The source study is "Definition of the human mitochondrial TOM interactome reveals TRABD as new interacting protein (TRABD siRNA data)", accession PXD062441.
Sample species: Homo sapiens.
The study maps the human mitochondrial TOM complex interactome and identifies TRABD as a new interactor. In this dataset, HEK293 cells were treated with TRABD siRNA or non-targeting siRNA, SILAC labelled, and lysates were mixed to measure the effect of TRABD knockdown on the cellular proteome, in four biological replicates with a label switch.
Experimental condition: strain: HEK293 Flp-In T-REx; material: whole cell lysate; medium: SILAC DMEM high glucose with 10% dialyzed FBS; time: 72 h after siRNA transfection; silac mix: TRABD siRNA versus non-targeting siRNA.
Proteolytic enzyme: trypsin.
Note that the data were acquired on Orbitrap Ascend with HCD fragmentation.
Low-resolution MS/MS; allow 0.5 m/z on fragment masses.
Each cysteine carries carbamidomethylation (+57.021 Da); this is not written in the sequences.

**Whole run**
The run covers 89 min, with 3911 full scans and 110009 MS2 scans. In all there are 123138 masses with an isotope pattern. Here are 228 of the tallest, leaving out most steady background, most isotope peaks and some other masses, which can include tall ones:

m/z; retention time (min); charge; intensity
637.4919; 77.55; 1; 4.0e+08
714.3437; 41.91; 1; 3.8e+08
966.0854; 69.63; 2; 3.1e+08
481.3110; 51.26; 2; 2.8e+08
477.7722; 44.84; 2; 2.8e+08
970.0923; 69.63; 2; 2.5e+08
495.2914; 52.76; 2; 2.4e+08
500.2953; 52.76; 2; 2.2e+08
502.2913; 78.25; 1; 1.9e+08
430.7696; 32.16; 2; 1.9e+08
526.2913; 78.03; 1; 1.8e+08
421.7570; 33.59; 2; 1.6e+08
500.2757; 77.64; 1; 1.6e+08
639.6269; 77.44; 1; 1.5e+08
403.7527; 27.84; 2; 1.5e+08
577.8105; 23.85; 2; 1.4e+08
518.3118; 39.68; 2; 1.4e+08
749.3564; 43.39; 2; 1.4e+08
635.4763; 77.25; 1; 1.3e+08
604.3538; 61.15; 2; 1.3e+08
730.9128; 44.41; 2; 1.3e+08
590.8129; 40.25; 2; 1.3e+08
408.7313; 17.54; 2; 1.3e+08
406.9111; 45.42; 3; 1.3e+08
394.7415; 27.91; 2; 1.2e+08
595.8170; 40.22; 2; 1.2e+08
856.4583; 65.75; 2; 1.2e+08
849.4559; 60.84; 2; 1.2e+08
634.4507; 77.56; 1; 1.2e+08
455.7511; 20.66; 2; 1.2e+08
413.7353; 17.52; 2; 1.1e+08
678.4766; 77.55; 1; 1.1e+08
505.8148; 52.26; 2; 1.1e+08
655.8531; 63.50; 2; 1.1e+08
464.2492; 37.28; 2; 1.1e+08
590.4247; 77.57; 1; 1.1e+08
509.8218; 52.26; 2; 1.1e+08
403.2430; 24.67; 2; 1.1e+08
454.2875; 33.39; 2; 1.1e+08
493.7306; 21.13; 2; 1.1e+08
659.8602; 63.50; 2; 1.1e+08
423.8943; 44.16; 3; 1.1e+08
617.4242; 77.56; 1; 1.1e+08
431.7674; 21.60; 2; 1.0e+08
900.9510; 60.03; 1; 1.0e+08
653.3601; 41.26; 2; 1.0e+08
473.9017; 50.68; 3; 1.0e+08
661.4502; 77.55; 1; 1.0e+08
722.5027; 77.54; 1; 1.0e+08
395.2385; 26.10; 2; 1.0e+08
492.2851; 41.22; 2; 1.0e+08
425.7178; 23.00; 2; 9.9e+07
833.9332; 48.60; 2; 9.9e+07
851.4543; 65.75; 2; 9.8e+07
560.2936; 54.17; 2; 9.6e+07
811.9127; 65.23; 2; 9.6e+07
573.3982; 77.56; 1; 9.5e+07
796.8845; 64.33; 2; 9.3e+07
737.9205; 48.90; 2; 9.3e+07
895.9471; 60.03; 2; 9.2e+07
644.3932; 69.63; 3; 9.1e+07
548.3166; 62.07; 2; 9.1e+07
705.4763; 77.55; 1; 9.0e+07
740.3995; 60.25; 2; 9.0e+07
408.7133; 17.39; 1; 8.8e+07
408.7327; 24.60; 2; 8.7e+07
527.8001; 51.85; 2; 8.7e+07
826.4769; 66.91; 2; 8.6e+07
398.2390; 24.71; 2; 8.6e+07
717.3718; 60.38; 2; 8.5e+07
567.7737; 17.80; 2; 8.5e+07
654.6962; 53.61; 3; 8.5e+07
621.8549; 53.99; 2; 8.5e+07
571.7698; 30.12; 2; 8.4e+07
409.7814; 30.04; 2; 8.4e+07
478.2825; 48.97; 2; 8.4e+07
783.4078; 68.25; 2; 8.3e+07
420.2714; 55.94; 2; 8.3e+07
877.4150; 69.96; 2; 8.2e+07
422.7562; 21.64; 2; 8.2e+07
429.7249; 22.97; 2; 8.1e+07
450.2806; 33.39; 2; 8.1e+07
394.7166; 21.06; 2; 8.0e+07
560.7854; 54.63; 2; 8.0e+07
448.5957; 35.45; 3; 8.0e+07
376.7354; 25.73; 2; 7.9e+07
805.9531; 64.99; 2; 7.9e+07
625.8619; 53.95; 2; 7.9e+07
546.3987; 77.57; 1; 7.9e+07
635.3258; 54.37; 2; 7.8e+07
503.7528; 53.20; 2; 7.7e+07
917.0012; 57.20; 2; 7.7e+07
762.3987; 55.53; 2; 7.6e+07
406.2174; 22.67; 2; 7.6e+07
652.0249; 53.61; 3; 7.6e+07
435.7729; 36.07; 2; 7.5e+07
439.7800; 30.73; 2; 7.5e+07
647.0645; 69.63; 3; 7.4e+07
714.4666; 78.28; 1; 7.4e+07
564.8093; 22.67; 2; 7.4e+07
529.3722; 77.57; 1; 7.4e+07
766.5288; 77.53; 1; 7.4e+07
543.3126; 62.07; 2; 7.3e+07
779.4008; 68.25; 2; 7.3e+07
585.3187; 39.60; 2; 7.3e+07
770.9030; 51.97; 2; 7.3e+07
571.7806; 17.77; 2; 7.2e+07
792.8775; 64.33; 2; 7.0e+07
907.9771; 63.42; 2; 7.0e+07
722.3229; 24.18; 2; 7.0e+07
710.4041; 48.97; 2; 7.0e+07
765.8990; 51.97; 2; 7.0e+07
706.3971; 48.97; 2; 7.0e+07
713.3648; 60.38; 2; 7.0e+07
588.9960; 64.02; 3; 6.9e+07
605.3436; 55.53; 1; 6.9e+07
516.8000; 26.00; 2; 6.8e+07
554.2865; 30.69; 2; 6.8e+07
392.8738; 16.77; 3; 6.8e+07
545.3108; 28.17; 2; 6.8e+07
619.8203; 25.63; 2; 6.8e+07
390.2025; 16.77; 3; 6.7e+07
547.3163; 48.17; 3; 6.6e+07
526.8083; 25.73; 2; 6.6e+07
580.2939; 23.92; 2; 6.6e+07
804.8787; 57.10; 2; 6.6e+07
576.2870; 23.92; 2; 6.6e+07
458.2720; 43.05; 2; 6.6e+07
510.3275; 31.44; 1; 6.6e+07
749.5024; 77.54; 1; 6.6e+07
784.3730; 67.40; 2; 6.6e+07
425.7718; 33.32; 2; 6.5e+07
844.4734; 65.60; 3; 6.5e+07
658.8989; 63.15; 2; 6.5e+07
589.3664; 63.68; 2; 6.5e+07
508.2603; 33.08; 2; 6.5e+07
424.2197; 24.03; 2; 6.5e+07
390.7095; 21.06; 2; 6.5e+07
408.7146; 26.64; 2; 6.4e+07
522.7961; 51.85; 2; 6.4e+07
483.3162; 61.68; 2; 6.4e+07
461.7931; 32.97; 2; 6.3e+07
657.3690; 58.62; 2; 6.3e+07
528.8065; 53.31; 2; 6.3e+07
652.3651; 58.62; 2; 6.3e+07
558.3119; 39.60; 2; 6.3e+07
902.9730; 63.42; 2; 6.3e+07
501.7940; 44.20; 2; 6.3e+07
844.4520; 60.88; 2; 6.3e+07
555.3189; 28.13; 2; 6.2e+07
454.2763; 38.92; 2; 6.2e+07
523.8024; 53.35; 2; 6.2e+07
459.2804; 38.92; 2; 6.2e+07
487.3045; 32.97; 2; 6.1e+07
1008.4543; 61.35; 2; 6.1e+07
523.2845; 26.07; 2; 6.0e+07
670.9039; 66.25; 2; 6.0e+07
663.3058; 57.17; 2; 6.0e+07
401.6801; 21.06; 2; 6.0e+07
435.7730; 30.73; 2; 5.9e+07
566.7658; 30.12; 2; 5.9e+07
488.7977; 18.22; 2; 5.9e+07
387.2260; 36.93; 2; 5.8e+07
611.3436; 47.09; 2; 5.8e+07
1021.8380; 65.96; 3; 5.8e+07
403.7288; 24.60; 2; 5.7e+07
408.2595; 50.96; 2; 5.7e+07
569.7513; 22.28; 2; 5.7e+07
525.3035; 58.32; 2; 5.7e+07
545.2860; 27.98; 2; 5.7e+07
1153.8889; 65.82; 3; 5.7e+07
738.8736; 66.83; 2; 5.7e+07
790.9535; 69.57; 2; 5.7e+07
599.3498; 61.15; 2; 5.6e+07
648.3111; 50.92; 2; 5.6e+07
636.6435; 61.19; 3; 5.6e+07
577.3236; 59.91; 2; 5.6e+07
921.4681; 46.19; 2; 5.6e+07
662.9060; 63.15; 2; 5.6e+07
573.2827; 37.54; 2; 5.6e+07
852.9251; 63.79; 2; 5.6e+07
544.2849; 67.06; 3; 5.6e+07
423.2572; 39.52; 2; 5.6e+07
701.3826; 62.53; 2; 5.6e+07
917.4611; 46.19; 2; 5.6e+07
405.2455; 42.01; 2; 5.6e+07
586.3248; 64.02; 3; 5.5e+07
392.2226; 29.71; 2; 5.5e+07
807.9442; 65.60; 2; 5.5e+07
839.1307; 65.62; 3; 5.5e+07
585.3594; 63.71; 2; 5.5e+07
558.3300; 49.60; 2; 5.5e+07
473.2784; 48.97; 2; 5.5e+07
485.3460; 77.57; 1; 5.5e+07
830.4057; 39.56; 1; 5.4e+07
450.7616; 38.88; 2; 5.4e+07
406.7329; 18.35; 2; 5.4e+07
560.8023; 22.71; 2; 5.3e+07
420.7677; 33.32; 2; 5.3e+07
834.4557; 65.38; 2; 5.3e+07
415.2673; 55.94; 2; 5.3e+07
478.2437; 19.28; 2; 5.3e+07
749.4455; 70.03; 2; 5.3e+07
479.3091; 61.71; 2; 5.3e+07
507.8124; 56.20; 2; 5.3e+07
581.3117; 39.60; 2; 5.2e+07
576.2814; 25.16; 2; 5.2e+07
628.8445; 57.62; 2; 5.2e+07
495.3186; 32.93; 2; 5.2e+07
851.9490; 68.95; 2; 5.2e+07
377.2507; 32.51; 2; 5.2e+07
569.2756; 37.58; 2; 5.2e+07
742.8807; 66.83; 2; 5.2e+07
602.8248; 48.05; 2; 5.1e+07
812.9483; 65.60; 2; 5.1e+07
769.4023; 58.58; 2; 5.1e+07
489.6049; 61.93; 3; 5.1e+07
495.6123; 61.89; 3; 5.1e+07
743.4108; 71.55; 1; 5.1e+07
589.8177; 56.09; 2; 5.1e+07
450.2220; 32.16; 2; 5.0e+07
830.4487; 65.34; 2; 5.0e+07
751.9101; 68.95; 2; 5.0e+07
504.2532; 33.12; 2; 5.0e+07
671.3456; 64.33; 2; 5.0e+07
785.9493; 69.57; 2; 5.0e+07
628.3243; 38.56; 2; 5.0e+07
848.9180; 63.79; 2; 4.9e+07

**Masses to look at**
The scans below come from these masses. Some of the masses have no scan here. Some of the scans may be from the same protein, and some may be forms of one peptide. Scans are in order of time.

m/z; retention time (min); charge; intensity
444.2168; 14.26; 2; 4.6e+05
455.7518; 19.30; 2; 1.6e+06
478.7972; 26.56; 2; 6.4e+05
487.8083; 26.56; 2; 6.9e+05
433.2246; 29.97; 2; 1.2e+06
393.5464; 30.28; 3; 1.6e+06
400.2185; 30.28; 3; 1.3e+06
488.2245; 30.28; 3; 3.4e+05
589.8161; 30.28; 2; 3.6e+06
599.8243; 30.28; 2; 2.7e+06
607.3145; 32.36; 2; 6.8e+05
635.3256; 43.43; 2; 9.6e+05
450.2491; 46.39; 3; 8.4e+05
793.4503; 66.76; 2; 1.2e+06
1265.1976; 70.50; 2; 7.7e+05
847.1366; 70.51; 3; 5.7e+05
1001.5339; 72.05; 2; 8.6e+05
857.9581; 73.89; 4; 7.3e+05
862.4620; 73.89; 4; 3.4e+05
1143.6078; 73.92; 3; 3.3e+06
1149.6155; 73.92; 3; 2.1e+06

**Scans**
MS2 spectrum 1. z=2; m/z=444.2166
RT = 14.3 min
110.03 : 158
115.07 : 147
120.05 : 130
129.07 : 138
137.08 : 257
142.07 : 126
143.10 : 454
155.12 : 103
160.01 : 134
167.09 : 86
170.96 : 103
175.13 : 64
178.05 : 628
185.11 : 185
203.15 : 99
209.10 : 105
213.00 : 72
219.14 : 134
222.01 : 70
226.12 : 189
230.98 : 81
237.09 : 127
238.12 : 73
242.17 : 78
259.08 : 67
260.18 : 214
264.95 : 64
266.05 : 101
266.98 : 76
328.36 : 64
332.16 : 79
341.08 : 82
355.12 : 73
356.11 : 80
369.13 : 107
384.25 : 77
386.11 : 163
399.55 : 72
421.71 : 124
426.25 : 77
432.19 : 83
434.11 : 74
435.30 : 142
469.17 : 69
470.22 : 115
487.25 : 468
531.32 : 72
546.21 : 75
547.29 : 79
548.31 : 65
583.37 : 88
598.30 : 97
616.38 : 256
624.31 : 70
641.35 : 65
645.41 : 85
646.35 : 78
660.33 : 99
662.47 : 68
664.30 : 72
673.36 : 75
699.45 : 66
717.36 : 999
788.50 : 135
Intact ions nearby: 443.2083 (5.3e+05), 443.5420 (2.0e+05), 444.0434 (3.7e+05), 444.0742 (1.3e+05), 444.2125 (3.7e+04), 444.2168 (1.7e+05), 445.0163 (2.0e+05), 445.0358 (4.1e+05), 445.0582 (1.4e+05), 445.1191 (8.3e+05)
Peak labels:
y1 +R[+10.0083]	185.11
y2 +G	242.17
y3 +N	356.11
y4 +M	487.25
y5 +E	616.38
y6 +T	717.36
y1-H2O	167.09
y4-NH3	470.22
y5-H2O	598.30
a2	143.10
prec-H2O^2	435.30
Call: AVTEMNGR[+10.0083]
Estimated confidence: high, 99%
From: Polyadenylate-binding protein 1 (PABPC1, P11940) (or a close relative)

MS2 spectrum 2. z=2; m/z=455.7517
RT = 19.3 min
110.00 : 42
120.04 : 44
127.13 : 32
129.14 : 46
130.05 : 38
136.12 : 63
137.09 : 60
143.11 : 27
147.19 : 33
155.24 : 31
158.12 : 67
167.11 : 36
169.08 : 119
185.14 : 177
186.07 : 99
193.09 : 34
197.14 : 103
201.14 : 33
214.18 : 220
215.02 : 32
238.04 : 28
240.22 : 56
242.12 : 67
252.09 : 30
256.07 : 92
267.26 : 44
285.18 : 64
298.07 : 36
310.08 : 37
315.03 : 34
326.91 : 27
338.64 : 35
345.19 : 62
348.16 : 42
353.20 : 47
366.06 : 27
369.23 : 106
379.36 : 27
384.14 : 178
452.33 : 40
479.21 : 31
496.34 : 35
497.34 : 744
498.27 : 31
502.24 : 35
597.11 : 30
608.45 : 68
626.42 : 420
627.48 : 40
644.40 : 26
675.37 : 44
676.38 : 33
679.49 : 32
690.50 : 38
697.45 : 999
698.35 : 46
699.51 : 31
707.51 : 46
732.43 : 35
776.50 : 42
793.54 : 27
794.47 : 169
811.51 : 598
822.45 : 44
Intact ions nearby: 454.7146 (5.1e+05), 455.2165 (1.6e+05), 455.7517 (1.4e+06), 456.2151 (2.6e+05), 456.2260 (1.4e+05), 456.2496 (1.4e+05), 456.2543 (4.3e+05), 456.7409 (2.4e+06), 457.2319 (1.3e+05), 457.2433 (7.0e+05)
Peak labels:
y1 +R[+10.0083]	185.14
y2 +A	256.07
y3 +Q	384.14
y4 +L	497.34
y5 +E	626.42
y6 +A	697.45
y7 +N	811.51
b2 +VN	214.18
b3 +A	285.18
y1-H2O	167.11
y5-H2O	608.45
y6-H2O	679.49
y7-H2O	793.54
y7-NH3	794.47
b2-NH3	197.14
b3-H2O	267.26
y4+i	498.27
y5+i	627.48
y6+i	698.35
Call: VNAELQAR[+10.0083]
Estimated confidence: high, 99%
From: Apoptosis-inducing factor 1, mitochondrial (AIFM1, O95831)

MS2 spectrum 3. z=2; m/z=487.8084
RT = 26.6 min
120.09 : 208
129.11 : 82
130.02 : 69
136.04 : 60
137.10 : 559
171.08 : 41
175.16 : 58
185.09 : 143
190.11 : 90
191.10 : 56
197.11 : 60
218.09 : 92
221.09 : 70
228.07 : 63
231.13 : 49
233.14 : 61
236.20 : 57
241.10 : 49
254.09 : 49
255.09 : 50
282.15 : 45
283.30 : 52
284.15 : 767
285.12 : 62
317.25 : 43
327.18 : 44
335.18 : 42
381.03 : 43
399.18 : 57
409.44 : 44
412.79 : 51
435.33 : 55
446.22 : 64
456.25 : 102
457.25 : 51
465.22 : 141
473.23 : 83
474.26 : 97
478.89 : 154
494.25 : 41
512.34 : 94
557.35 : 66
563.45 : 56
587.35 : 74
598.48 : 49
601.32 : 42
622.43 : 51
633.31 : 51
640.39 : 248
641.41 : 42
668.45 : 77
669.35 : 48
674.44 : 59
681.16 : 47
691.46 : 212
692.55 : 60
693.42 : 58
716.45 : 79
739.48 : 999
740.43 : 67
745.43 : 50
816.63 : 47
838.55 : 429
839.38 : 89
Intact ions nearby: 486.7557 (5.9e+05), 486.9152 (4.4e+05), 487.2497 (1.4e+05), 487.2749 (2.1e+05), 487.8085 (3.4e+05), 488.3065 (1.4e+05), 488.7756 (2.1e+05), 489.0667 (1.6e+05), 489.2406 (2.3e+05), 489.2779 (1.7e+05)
Peak labels:
y1 +R[+10.0083]	185.09
y2 +V	284.15
y3 +D	399.18
y4 +L	512.34
y5 +Q	640.39
y6 +V	739.48
y7 +V	838.55
b2 +K[+8.0142]V	236.20
b6	691.46
y4-H2O	494.25
y5-H2O	622.43
b2-H2O	218.09
b3-H2O	317.25
b4-NH3	446.22
b6-NH3	674.44
a4	435.33
prec-H2O^2	478.89
y5+i	641.41
b6+i	692.55
y6+i	740.43
y7+i	839.38
Call: K[+8.0142]VVQLDVR[+10.0083]
Estimated confidence: high, 99%
From: Apoptosis-inducing factor 1, mitochondrial (AIFM1, O95831)

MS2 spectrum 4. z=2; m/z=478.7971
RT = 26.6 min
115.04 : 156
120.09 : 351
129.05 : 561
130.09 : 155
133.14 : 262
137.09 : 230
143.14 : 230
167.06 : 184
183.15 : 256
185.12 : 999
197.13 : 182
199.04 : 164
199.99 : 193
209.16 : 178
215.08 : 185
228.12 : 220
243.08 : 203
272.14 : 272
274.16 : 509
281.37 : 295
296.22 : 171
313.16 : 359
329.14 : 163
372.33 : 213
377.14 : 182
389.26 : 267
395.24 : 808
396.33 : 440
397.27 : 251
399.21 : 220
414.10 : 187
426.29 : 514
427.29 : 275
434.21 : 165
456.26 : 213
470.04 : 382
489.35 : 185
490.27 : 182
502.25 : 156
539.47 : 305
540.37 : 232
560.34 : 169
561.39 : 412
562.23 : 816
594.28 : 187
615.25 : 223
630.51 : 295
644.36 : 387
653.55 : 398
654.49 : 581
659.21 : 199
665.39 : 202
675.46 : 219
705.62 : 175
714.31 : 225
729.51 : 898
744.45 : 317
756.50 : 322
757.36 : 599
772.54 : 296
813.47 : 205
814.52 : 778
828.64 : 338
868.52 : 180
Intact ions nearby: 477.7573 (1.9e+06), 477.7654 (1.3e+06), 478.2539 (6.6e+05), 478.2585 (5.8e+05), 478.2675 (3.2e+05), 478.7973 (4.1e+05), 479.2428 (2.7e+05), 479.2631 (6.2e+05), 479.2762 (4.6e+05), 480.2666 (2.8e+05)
Peak labels:
y2 +VR	274.16
y3 +D	389.26
y4 +L	502.25
y5 +Q	630.51
y6 +V	729.51
y7 +V	828.64
b2 +KV	228.12
y3-NH3	372.33
prec-H2O^2	470.04
Call: KVVQLDVR
Estimated confidence: fairly high, 90%
From: Apoptosis-inducing factor 1, mitochondrial (AIFM1, O95831)

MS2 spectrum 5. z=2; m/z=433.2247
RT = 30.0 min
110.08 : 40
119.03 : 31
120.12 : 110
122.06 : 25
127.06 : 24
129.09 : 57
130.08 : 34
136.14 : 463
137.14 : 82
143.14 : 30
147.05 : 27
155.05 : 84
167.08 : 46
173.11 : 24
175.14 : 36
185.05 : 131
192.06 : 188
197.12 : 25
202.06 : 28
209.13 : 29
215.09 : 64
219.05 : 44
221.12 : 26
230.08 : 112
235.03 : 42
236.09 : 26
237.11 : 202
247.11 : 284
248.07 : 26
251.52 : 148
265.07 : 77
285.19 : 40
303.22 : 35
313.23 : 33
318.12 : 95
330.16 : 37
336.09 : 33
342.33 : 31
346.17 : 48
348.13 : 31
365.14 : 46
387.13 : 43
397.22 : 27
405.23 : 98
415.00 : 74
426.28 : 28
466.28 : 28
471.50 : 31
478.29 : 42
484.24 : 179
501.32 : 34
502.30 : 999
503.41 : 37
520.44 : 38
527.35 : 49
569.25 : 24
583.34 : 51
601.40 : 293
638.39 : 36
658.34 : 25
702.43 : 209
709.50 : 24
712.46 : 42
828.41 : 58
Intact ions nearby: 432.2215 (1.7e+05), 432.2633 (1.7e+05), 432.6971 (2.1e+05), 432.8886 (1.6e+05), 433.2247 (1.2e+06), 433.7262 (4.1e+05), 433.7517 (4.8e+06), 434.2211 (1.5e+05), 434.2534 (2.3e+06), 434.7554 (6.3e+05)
Peak labels:
y1 +R[+10.0083]	185.05
y2 +Y	348.13
y3 +G	405.23
y4 +P	502.30
y4^2	251.52
y5 +V	601.40
y6 +T	702.43
b2 +YT	265.07
y2-H2O	330.16
y4-H2O	484.24
y5-H2O	583.34
b2-H2O	247.11
b3-H2O	346.17
a2	237.11
y4+i	503.41
Call: YTVPGYR[+10.0083]
Estimated confidence: high, 99%
From: Guanine nucleotide-binding protein-like 3 (GNL3, Q9BVP2)

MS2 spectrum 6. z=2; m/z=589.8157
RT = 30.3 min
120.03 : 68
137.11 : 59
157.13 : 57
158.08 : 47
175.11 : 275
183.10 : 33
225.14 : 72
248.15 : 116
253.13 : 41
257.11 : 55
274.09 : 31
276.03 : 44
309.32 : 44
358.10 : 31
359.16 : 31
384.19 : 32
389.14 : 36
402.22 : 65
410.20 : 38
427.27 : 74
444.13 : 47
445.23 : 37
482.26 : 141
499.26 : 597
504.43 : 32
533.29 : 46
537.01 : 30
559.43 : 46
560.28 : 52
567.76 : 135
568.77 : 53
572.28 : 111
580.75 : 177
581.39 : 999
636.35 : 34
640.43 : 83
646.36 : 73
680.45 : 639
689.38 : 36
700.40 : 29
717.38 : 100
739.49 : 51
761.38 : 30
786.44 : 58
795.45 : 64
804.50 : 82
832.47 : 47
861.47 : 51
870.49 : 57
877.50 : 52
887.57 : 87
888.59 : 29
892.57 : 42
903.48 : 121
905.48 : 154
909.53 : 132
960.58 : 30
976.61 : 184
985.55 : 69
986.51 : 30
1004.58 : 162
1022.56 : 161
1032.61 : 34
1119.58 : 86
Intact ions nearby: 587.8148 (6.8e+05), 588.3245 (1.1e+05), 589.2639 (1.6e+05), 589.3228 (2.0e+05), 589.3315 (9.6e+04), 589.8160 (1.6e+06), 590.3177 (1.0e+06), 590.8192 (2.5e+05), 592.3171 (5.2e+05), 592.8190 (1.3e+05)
Peak labels:
y1 +R	175.11
y2 +V	274.09
y5 +AST	533.29
y6 +F	680.45
y7 +D	795.45
y8 +N	909.53
y9 +L	1022.56
b3 +RLN	384.19
b4 +D	499.26
b5 +F	646.36
b6 +A	717.38
b7 +S	804.50
b8 +T	905.48
b9 +V	1004.58
y1-H2O	157.13
y2-NH3	257.11
b2-NH3	253.13
b4-NH3	482.26
b6-NH3	700.40
b7-H2O	786.44
b8-H2O	887.57
a6	689.38
a8	877.50
a9	976.61
prec-H2O^2	580.75
F immonium	120.03
Call: RLNDFASTVR
Estimated confidence: high, 99%
From: Cytochrome c oxidase subunit 5A, mitochondrial (COX5A, P20674)

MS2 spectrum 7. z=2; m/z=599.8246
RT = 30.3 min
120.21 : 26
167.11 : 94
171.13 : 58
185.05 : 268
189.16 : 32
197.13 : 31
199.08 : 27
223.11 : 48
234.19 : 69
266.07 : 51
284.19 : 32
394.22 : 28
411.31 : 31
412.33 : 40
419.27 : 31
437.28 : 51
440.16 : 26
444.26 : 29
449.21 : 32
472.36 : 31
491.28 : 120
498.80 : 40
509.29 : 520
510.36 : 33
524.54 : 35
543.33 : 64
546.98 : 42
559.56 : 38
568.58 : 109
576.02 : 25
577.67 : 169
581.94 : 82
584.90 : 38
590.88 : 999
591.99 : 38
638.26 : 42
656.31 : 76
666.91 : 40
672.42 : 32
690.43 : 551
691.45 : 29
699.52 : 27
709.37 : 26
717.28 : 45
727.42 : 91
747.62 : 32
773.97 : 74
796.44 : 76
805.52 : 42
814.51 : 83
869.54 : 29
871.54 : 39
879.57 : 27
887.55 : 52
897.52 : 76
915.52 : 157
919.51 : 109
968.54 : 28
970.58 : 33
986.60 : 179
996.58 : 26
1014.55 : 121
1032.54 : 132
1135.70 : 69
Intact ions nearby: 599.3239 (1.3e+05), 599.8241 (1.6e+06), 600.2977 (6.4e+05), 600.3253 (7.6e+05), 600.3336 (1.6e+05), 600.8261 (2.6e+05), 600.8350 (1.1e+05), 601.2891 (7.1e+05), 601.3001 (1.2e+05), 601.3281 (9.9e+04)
Peak labels:
y1 +R[+10.0083]	185.05
y2 +V	284.19
y4 +ST	472.36
y5 +A	543.33
y6 +F	690.43
y7 +D	805.52
y8 +N	919.51
y9 +L	1032.54
b3 +R[+10.0083]LN	394.22
b4 +D	509.29
b5 +F	656.31
b6 +A	727.42
b7 +S	814.51
b8 +T	915.52
b9 +V	1014.55
y1-H2O	167.11
y6-H2O	672.42
b4-H2O	491.28
b5-H2O	638.26
b6-H2O	709.37
b7-H2O	796.44
b8-H2O	897.52
b9-H2O	996.58
a9	986.60
prec-H2O^2	590.88
F immonium	120.21
b4+i	510.36
y6+i	691.45
Call: R[+10.0083]LNDFASTVR[+10.0083]
Estimated confidence: high, 99%
From: Cytochrome c oxidase subunit 5A, mitochondrial (COX5A, P20674)

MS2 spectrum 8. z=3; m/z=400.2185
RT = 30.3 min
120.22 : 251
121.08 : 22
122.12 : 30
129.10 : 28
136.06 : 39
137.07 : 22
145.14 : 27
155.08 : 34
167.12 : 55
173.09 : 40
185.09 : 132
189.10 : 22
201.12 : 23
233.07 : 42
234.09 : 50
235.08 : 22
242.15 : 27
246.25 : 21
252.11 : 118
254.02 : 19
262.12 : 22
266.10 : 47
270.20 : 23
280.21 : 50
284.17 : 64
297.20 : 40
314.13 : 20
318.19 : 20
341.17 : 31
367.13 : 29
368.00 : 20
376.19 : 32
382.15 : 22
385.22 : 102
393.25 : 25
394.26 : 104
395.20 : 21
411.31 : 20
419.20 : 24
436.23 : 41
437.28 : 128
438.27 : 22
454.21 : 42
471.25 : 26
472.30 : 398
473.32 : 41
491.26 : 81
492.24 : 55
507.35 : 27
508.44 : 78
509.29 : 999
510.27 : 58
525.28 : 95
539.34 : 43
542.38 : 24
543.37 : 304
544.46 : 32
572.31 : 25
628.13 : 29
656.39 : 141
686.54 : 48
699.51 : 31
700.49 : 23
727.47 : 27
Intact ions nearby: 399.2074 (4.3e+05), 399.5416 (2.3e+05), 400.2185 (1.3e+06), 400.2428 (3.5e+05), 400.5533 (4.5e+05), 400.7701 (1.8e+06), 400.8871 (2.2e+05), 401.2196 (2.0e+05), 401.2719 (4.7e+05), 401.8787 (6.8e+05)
Same neutral mass as scan 7, at another charge and at about the same time. Shared peaks include scan 7's b3, b4, b5, b6, y1, y2, y4 and y5.
Peak labels:
y1 +R[+10.0083]	185.09
y2 +V	284.17
y3 +T	385.22
y4 +S	472.30
y5 +A	543.37
b2 +R[+10.0083]L	280.21
b3 +N	394.26
b4 +D	509.29
b5 +F	656.39
b6 +A	727.47
y1-H2O	167.12
y5-H2O	525.28
b4-H2O	491.26
a2	252.11
F immonium	120.22
b3+i	395.20
y4+i	473.32
b4+i	510.27
y5+i	544.46
Call: R[+10.0083]LNDFASTVR[+10.0083]
Estimated confidence: high, 99%
From: Cytochrome c oxidase subunit 5A, mitochondrial (COX5A, P20674)

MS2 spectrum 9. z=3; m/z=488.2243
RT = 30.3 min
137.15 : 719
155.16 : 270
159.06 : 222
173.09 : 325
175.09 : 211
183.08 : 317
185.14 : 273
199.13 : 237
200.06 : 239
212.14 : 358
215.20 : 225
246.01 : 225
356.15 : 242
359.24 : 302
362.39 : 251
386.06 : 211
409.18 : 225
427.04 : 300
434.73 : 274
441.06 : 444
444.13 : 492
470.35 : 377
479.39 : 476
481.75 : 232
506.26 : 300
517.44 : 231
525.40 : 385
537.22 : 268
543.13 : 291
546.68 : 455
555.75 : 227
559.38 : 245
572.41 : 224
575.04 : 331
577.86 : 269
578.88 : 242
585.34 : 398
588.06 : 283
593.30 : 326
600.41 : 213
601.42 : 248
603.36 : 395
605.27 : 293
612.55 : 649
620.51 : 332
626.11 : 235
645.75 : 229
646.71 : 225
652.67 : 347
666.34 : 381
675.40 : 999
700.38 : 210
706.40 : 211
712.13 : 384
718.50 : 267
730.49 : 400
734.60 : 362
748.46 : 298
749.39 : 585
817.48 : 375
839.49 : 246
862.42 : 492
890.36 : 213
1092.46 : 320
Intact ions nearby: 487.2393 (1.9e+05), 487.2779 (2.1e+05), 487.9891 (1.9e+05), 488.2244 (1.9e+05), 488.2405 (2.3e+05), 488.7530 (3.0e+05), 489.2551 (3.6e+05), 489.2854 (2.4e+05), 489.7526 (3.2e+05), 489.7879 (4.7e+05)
Peak labels:
y1 +R[+10.0083]	185.14
y3 +SS	359.24
y4 +F	506.26
y5 +S	593.30
y6 +H	730.49
y7 +S	817.48
y7^2	409.18
y9 +DC	1092.46
y9^2	546.68
y10^2 +L	603.36
y12^2 +GS	675.40
b9^2	479.39
Call: LGSLDCSHSFSSR[+10.0083]
Estimated confidence: high, 99%
From: Trinucleotide repeat-containing gene 6A protein (TNRC6A, Q8NDV7)

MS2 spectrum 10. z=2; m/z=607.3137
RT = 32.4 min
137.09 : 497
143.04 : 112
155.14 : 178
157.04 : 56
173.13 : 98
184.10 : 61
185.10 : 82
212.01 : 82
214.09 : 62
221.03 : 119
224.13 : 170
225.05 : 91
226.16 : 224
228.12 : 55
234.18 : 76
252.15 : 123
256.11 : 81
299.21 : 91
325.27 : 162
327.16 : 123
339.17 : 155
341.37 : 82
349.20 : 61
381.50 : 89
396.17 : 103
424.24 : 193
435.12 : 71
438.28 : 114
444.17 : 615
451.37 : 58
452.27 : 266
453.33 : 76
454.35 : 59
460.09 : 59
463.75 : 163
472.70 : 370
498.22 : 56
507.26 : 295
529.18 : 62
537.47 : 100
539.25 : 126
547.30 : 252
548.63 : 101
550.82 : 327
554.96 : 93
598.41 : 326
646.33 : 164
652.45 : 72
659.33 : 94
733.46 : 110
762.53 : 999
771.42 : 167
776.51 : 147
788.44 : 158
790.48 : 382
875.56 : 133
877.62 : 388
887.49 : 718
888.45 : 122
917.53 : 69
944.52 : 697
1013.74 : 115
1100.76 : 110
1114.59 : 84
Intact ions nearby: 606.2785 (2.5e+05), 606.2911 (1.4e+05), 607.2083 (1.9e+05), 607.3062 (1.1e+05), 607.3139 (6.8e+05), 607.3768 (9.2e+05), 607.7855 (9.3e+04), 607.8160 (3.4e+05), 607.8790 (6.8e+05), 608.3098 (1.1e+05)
Peak labels:
y1 +R[+10.0083]	185.10
y4 +CTT	547.30
y5 +V	646.33
y6 +S	733.46
y7 +G	790.48
y8 +P	887.49
y8^2	444.17
y9 +G	944.52
y9^2	472.70
y11 +GI	1114.59
b2 +VG	157.04
b4 +IG	327.16
b5 +P	424.24
b3-H2O	252.15
a4	299.21
prec-H2O^2	598.41
y8+i	888.45
Call: VGIGPGSVCTTR[+10.0083]
Estimated confidence: high, 99%
From: GMP reductase 2 (GMPR2, Q9P2T1)

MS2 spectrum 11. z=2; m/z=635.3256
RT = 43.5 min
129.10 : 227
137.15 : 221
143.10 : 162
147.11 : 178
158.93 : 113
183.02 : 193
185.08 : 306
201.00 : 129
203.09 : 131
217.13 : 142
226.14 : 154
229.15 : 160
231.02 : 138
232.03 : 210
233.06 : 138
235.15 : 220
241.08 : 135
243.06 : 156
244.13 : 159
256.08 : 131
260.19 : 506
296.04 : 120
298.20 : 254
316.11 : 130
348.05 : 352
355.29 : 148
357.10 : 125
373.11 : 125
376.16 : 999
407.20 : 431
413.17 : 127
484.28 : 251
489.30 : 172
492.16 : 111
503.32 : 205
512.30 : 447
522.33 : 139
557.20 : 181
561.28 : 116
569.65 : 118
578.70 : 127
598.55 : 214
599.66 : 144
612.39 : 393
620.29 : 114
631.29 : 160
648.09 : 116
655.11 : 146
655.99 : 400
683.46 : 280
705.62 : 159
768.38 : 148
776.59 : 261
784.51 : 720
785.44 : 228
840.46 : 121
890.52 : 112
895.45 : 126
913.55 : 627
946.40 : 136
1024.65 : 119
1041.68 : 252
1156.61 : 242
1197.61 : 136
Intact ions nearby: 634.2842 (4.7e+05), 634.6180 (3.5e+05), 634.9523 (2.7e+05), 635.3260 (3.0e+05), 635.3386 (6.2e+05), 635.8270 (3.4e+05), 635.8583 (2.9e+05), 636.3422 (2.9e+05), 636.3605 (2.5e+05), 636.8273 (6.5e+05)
Peak labels:
y1 +R[+10.0083]	185.08
y2 +L	298.20
y3 +W	484.28
y4 +Q	612.39
y5 +A	683.46
y6 +T	784.51
y7 +E	913.55
y8 +Q	1041.68
y9 +D	1156.61
b2 +LD	229.15
b3 +Q	357.10
y8-H2O^2	512.30
b7-H2O	768.38
y6+i	785.44
Call: LDQETAQWLR[+10.0083]
Estimated confidence: high, 99%
From: Phosphopentomutase (PGM2, Q96G03)

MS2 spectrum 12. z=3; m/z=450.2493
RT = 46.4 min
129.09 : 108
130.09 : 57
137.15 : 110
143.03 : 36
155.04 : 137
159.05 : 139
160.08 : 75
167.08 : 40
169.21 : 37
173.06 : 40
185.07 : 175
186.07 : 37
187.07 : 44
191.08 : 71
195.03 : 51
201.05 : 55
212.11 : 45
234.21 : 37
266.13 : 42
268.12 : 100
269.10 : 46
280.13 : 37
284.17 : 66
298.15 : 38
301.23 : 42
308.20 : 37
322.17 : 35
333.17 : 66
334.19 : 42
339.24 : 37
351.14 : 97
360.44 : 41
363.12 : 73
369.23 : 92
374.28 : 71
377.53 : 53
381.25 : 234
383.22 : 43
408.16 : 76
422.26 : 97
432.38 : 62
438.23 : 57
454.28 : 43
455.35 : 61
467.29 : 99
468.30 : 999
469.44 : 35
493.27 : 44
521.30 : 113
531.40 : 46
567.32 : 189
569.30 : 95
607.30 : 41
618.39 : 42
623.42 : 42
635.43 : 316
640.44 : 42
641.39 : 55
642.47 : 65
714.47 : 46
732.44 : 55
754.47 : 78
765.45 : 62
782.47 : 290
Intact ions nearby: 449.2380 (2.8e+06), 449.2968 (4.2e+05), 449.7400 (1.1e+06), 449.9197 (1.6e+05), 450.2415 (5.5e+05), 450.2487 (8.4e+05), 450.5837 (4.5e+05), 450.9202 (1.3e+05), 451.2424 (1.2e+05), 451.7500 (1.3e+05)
Peak labels:
y1 +R[+10.0083]	185.07
y3 +PV	381.25
y4 +S	468.30
y5 +V	567.32
y6 +F	714.47
b3 +NVH	351.14
b4 +G	408.16
b5 +I	521.30
b6 +N	635.43
b7 +F	782.47
y2-H2O	266.13
b3-H2O	333.17
y4+i	469.44
Call: NVHGINFVSPVR[+10.0083]
Estimated confidence: high, 99%
From: Dipeptidyl peptidase 1 (CTSC, P53634)

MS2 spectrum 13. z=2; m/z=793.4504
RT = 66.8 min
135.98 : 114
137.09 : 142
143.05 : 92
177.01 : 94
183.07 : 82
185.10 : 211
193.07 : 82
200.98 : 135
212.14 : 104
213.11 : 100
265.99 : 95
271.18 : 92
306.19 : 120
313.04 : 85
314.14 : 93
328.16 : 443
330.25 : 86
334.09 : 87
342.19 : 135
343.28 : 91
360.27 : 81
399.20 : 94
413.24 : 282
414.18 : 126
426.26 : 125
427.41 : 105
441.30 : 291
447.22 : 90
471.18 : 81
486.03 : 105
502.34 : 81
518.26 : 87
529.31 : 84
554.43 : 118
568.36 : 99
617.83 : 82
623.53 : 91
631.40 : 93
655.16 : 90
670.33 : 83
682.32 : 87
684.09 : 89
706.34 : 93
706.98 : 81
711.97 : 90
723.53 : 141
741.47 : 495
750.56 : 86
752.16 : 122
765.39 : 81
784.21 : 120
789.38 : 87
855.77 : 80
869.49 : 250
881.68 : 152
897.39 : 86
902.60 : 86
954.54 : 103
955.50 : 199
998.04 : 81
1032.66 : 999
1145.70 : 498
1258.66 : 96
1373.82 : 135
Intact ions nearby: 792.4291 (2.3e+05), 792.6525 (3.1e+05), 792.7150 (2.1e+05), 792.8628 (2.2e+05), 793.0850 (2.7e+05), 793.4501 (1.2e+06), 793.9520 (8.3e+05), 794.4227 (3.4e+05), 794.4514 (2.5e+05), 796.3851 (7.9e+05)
Peak labels:
y1 +R[+10.0083]	185.10
y6	741.47
y7 +Q	869.49
y8 +Y	1032.66
y9 +I	1145.70
y10 +I	1258.66
y11 +D	1373.82
b3 +VLD	328.16
b4 +I	441.30
b5 +I	554.43
a4	413.24
Y immonium	135.98
Call: VLDIIYQPQAIFR[+10.0083]
Estimated confidence: high, 99%
From: Notchless protein homolog 1 (NLE1, Q9NVX2)

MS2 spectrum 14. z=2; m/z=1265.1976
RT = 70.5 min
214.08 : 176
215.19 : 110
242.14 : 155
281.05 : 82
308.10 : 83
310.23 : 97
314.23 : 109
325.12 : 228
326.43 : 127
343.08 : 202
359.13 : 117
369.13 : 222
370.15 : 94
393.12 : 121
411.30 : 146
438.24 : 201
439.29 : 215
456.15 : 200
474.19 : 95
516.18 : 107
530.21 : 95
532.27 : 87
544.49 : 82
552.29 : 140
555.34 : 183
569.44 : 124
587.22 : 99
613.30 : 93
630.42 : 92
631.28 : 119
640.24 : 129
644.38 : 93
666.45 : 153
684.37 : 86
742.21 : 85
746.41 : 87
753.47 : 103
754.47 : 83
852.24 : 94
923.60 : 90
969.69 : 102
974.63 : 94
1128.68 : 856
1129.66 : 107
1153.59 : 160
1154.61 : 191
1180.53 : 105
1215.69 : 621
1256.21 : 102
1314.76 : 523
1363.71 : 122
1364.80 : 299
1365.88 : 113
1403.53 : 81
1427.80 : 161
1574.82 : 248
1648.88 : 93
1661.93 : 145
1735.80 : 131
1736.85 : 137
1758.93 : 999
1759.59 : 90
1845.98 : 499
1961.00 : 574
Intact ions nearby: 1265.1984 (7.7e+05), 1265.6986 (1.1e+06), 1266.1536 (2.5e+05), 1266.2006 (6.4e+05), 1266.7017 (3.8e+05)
Peak labels:
y3 +ALR	359.13
y6 +SAL	630.42
y11	1128.68
y13 +VS	1314.76
y14 +I	1427.80
y15 +F	1574.82
y16 +S	1661.93
y17 +P	1758.93
y18 +S	1845.98
y18^2	923.60
y19 +D	1961.00
b2 +QI	242.14
b3 +T	343.08
b4 +I	456.15
b5 +I	569.44
b6 +D	684.37
y6-NH3	613.30
b3-H2O	325.12
b4-H2O	438.24
b4-NH3	439.29
b5-NH3	552.29
b6-H2O	666.45
b7-H2O	753.47
a2	214.08
y12 or b11	1215.69
prec-H2O^2	1256.21
y11+i	1129.66
Call: QITIIDSPSFIVSPLNSSSALALR
Estimated confidence: high, 99%
From: Guanine nucleotide-binding protein-like 3 (GNL3, Q9BVP2)

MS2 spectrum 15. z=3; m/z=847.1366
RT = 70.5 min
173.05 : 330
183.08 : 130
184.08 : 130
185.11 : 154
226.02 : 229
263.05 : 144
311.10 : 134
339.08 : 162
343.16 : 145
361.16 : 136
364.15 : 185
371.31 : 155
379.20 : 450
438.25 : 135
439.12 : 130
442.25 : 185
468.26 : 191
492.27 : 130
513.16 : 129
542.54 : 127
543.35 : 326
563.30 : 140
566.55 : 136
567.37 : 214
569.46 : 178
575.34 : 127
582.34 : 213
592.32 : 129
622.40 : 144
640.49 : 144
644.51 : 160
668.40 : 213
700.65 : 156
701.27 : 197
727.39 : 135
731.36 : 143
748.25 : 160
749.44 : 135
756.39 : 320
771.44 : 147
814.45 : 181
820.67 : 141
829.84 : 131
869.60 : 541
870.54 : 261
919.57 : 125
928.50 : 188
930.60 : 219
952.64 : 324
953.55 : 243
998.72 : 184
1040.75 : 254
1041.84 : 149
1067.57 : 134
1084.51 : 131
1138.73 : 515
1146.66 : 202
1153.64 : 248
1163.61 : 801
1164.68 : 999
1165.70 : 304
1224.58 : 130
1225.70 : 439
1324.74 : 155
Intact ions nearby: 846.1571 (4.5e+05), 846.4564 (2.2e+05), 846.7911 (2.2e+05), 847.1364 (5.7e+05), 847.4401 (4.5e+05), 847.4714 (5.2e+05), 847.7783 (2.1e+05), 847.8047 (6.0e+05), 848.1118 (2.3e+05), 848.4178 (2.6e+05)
Against scan 14, the neutral mass is about 10.01 Da heavier. Shared peaks include scan 14's b3 and b5. Moved by the same mass: that scan's y6 to 640.49, y11 to 1138.73, y13 to 1324.74.
Peak labels:
y1 +R[+10.0083]	185.11
y6	640.49
y7 +S	727.39
y8 +S	814.45
y9 +N	928.50
y11 +PL	1138.73
y12 +S	1225.70
y13 +V	1324.74
b3 +QIT	343.16
b5 +II	569.46
b7 +DS	771.44
b13^2	701.27
y6-H2O	622.40
b4-H2O	438.25
b10-H2O	1084.51
Call: QITIIDSPSFIVSPLNSSSALALR[+10.0083]
Estimated confidence: high, 99%
From: Guanine nucleotide-binding protein-like 3 (GNL3, Q9BVP2)

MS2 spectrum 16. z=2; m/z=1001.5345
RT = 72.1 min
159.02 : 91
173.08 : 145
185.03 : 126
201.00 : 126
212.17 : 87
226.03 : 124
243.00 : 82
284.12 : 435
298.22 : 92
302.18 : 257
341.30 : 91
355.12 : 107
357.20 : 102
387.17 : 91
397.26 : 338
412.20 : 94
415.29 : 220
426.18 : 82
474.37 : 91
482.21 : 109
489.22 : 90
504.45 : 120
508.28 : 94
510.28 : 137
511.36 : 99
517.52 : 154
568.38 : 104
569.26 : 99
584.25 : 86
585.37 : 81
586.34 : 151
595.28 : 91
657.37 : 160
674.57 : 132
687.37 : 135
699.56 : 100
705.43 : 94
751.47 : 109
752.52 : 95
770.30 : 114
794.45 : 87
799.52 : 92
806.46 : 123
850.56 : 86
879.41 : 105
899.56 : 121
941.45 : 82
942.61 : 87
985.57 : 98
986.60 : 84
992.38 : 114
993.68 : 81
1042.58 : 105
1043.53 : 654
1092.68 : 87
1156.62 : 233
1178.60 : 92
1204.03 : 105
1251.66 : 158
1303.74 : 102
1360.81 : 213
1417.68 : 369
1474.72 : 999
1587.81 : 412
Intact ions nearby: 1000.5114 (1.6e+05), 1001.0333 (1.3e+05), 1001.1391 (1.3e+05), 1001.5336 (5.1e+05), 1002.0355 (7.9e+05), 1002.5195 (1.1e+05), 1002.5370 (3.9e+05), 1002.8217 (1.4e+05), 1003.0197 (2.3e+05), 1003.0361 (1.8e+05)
Peak labels:
y1 +R[+10.0083]	185.03
y3 +LG	355.12
y4 +A	426.18
y5 +C	586.34
y6 +A	657.37
y7 +L	770.30
y8 +E	899.56
y10 +GS	1043.53
y11 +L	1156.62
y12 +F	1303.74
y13 +G	1360.81
y14 +G	1417.68
y15 +G	1474.72
y16 +I	1587.81
y16^2	794.45
b2 +SI	201.00
b3 +T	302.18
b4 +I	415.29
b6 +IG	585.37
b8 +GG	699.56
b3-H2O	284.12
b4-H2O	397.26
b5-H2O	510.28
a2	173.08
a4	387.17
y5-H2O or b6-NH3	568.38
Call: SITIIGGGFLGSELACALGR[+10.0083]
Estimated confidence: high, 99%
From: Apoptosis-inducing factor 1, mitochondrial (AIFM1, O95831)

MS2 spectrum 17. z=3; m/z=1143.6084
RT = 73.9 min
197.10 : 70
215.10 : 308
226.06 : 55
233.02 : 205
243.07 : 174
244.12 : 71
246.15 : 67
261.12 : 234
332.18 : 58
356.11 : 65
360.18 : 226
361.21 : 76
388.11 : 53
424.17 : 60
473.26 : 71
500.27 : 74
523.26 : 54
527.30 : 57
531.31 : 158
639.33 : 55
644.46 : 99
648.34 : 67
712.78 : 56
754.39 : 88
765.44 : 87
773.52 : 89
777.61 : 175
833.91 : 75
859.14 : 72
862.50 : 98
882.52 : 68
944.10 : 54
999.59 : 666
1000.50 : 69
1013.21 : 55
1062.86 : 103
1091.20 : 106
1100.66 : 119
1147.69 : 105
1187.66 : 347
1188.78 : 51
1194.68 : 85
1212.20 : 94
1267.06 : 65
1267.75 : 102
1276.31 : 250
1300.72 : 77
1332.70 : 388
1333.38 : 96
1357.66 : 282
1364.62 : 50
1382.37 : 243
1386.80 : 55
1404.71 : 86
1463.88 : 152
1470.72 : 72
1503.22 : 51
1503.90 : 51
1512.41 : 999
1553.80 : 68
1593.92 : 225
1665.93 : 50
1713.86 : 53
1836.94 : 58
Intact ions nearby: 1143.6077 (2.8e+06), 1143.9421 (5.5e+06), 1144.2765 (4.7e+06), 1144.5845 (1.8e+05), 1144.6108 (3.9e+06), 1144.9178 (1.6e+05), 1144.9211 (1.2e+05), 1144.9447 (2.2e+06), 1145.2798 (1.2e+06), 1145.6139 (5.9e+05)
Peak labels:
y2 +KV	246.15
y5 +GLD	531.31
y6 +L	644.46
y7 +E	773.52
y9 +PE	999.59
y9^2	500.27
y10 +T	1100.66
y11 +S	1187.66
y12 +I	1300.72
y13 +G	1357.66
y14 +L	1470.72
y16 +NE	1713.86
y19^2 +PTL	1013.21
y20^2 +R	1091.20
y21^2 +L	1147.69
y22^2 +E	1212.20
y23^2 +Q	1276.31
y24^2 +I	1332.70
y25^2 +V	1382.37
y26^2 +Y	1463.88
y27^2 +P	1512.41
y28^2 +Y	1593.92
b2 +EI	243.07
b6	765.44
b11	1404.71
b5-H2O	648.34
b11-H2O	1386.80
a2	215.10
y9+i	1000.50
y11+i	1188.78
Call: EIYPYVIQELRPTLNELGISTPEELGLDKV
Estimated confidence: high, 99%
From: Cytochrome c oxidase subunit 5A, mitochondrial (COX5A, P20674)

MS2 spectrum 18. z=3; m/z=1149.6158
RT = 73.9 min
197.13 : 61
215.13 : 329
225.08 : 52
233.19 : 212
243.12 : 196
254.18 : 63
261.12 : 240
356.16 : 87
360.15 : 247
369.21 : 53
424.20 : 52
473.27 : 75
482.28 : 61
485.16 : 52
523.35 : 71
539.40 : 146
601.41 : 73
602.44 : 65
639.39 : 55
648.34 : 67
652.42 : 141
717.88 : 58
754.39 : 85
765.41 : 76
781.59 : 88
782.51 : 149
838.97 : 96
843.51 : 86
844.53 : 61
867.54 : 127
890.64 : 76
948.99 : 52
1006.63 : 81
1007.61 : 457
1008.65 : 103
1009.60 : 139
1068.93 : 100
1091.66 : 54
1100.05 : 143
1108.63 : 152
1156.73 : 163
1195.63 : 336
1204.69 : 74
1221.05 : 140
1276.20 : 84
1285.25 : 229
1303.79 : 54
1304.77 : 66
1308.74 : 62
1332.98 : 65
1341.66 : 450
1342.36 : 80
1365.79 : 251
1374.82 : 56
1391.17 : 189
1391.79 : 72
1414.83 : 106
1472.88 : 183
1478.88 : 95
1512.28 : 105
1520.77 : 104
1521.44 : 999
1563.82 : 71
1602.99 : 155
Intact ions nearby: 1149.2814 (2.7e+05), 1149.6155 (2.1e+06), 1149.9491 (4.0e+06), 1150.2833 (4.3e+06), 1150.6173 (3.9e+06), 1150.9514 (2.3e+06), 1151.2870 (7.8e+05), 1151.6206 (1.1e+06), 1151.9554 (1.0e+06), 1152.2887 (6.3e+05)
Against scan 17, the neutral mass is about 18.02 Da heavier. Shared peaks include that scan's b2 and b6. Shifted by that mass, divided by the ion's charge: that scan's y20^2 to 1100.05, y21^2 to 1156.73, y23^2 to 1285.25, y24^2 to 1341.66, y25^2 to 1391.17.
Peak labels:
y2 +K[+8.0142]V	254.18
y3 +D	369.21
y4 +L	482.28
y5 +G	539.40
y6 +L	652.42
y7 +E	781.59
y9 +PE	1007.61
y10 +T	1108.63
y11 +S	1195.63
y12 +I	1308.74
y13 +G	1365.79
y14 +L	1478.88
y20^2	1100.05
y21^2 +L	1156.73
y23^2 +QE	1285.25
y24^2 +I	1341.66
y25^2 +V	1391.17
y26^2 +Y	1472.88
y27^2 +P	1521.44
y28^2 +Y	1602.99
y28^3	1068.93
b2 +EI	243.12
b6	765.41
b8 +IQ	1006.63
b11 +ELR[+10.0083]	1414.83
y23-H2O^2	1276.20
y24-H2O^2	1332.98
b2-H2O	225.08
b5-H2O	648.34
a2	215.13
b21^2 or y22^2	1221.05
y9+i	1008.65
Call: EIYPYVIQELR[+10.0083]PTLNELGISTPEELGLDK[+8.0142]V
Estimated confidence: high, 99%
From: Cytochrome c oxidase subunit 5A, mitochondrial (COX5A, P20674)

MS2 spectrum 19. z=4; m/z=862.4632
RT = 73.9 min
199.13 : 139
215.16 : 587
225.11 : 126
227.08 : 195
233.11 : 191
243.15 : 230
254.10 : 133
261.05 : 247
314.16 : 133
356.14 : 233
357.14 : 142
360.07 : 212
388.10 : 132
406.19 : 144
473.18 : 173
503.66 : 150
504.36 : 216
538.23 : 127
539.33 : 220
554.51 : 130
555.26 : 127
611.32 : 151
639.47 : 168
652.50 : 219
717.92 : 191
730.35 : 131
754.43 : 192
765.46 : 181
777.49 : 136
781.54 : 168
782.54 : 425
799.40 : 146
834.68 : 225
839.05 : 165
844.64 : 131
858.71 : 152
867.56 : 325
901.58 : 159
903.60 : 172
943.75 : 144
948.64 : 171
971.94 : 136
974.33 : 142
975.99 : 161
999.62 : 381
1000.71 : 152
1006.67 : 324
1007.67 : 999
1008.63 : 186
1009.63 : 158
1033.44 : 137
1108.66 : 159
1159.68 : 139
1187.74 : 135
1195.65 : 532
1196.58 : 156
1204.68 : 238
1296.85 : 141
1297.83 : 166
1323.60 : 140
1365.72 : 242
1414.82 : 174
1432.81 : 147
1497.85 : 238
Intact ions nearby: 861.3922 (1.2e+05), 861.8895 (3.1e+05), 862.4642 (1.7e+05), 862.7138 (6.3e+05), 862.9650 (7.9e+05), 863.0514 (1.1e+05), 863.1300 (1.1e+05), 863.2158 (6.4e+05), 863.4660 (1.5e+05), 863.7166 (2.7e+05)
Same neutral mass as scan 18, in a different charge state and at about the same time. The peaks in common include scan 18's y2, y5, y6, y7, y9, y10, y11 and y13.
Peak labels:
y2 +K[+8.0142]V	254.10
y5 +GLD	539.33
y6 +L	652.50
y7 +E	781.54
y9 +PE	1007.67
y10 +T	1108.66
y11 +S	1195.65
y13 +GI	1365.72
b2 +EI	243.15
b3 +Y	406.19
b6 +PYV	765.46
b8 +IQ	1006.67
b11 +ELR[+10.0083]	1414.82
b2-H2O	225.11
a2	215.16
y9+i	1008.63
y11+i	1196.58
Call: EIYPYVIQELR[+10.0083]PTLNELGISTPEELGLDK[+8.0142]V
Estimated confidence: fairly high, 90%
From: Cytochrome c oxidase subunit 5A, mitochondrial (COX5A, P20674)

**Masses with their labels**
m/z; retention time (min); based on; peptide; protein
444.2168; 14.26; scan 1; AVTEMNGR[+10.0083]; PABPC1 (or a close relative)
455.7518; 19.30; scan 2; VNAELQAR[+10.0083]; AIFM1
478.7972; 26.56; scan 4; KVVQLDVR; AIFM1
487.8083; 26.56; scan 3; K[+8.0142]VVQLDVR[+10.0083]; AIFM1
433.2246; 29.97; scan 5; YTVPGYR[+10.0083]; GNL3
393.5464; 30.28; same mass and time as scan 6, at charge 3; RLNDFASTVR; COX5A
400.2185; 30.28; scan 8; R[+10.0083]LNDFASTVR[+10.0083]; COX5A
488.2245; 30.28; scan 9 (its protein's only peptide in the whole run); LGSLDCSHSFSSR[+10.0083]; TNRC6A (rests on one peptide)
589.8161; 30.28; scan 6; RLNDFASTVR; COX5A
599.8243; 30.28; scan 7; R[+10.0083]LNDFASTVR[+10.0083]; COX5A
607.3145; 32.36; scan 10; VGIGPGSVCTTR[+10.0083]; GMPR2
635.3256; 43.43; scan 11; LDQETAQWLR[+10.0083]; PGM2
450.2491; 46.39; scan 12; NVHGINFVSPVR[+10.0083]; CTSC
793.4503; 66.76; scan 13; VLDIIYQPQAIFR[+10.0083]; NLE1
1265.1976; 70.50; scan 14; QITIIDSPSFIVSPLNSSSALALR; GNL3
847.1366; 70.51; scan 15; QITIIDSPSFIVSPLNSSSALALR[+10.0083]; GNL3
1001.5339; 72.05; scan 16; SITIIGGGFLGSELACALGR[+10.0083]; AIFM1
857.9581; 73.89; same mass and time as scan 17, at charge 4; EIYPYVIQELRPTLNELGISTPEELGLDKV; COX5A
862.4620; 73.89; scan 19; EIYPYVIQELR[+10.0083]PTLNELGISTPEELGLDK[+8.0142]V; COX5A
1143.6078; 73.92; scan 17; EIYPYVIQELRPTLNELGISTPEELGLDKV; COX5A
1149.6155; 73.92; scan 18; EIYPYVIQELR[+10.0083]PTLNELGISTPEELGLDK[+8.0142]V; COX5A

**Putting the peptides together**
- Scans 2, 3, 4 and 16: 3 peptides of Apoptosis-inducing factor 1, mitochondrial (AIFM1, O95831). These scans cover residues 232-239, 302-321 and 423-430 of its 613 residues.
- Scans 5, 14 and 15: 2 peptides of Guanine nucleotide-binding protein-like 3 (GNL3, Q9BVP2). These scans cover residues 300-323 and 353-359 of its 549 residues.
- Scans 6, 7, 8, 17, 18 and 19: 2 peptides of Cytochrome c oxidase subunit 5A, mitochondrial (COX5A, P20674). These scans cover residues 98-107 and 121-150 of its 150 residues.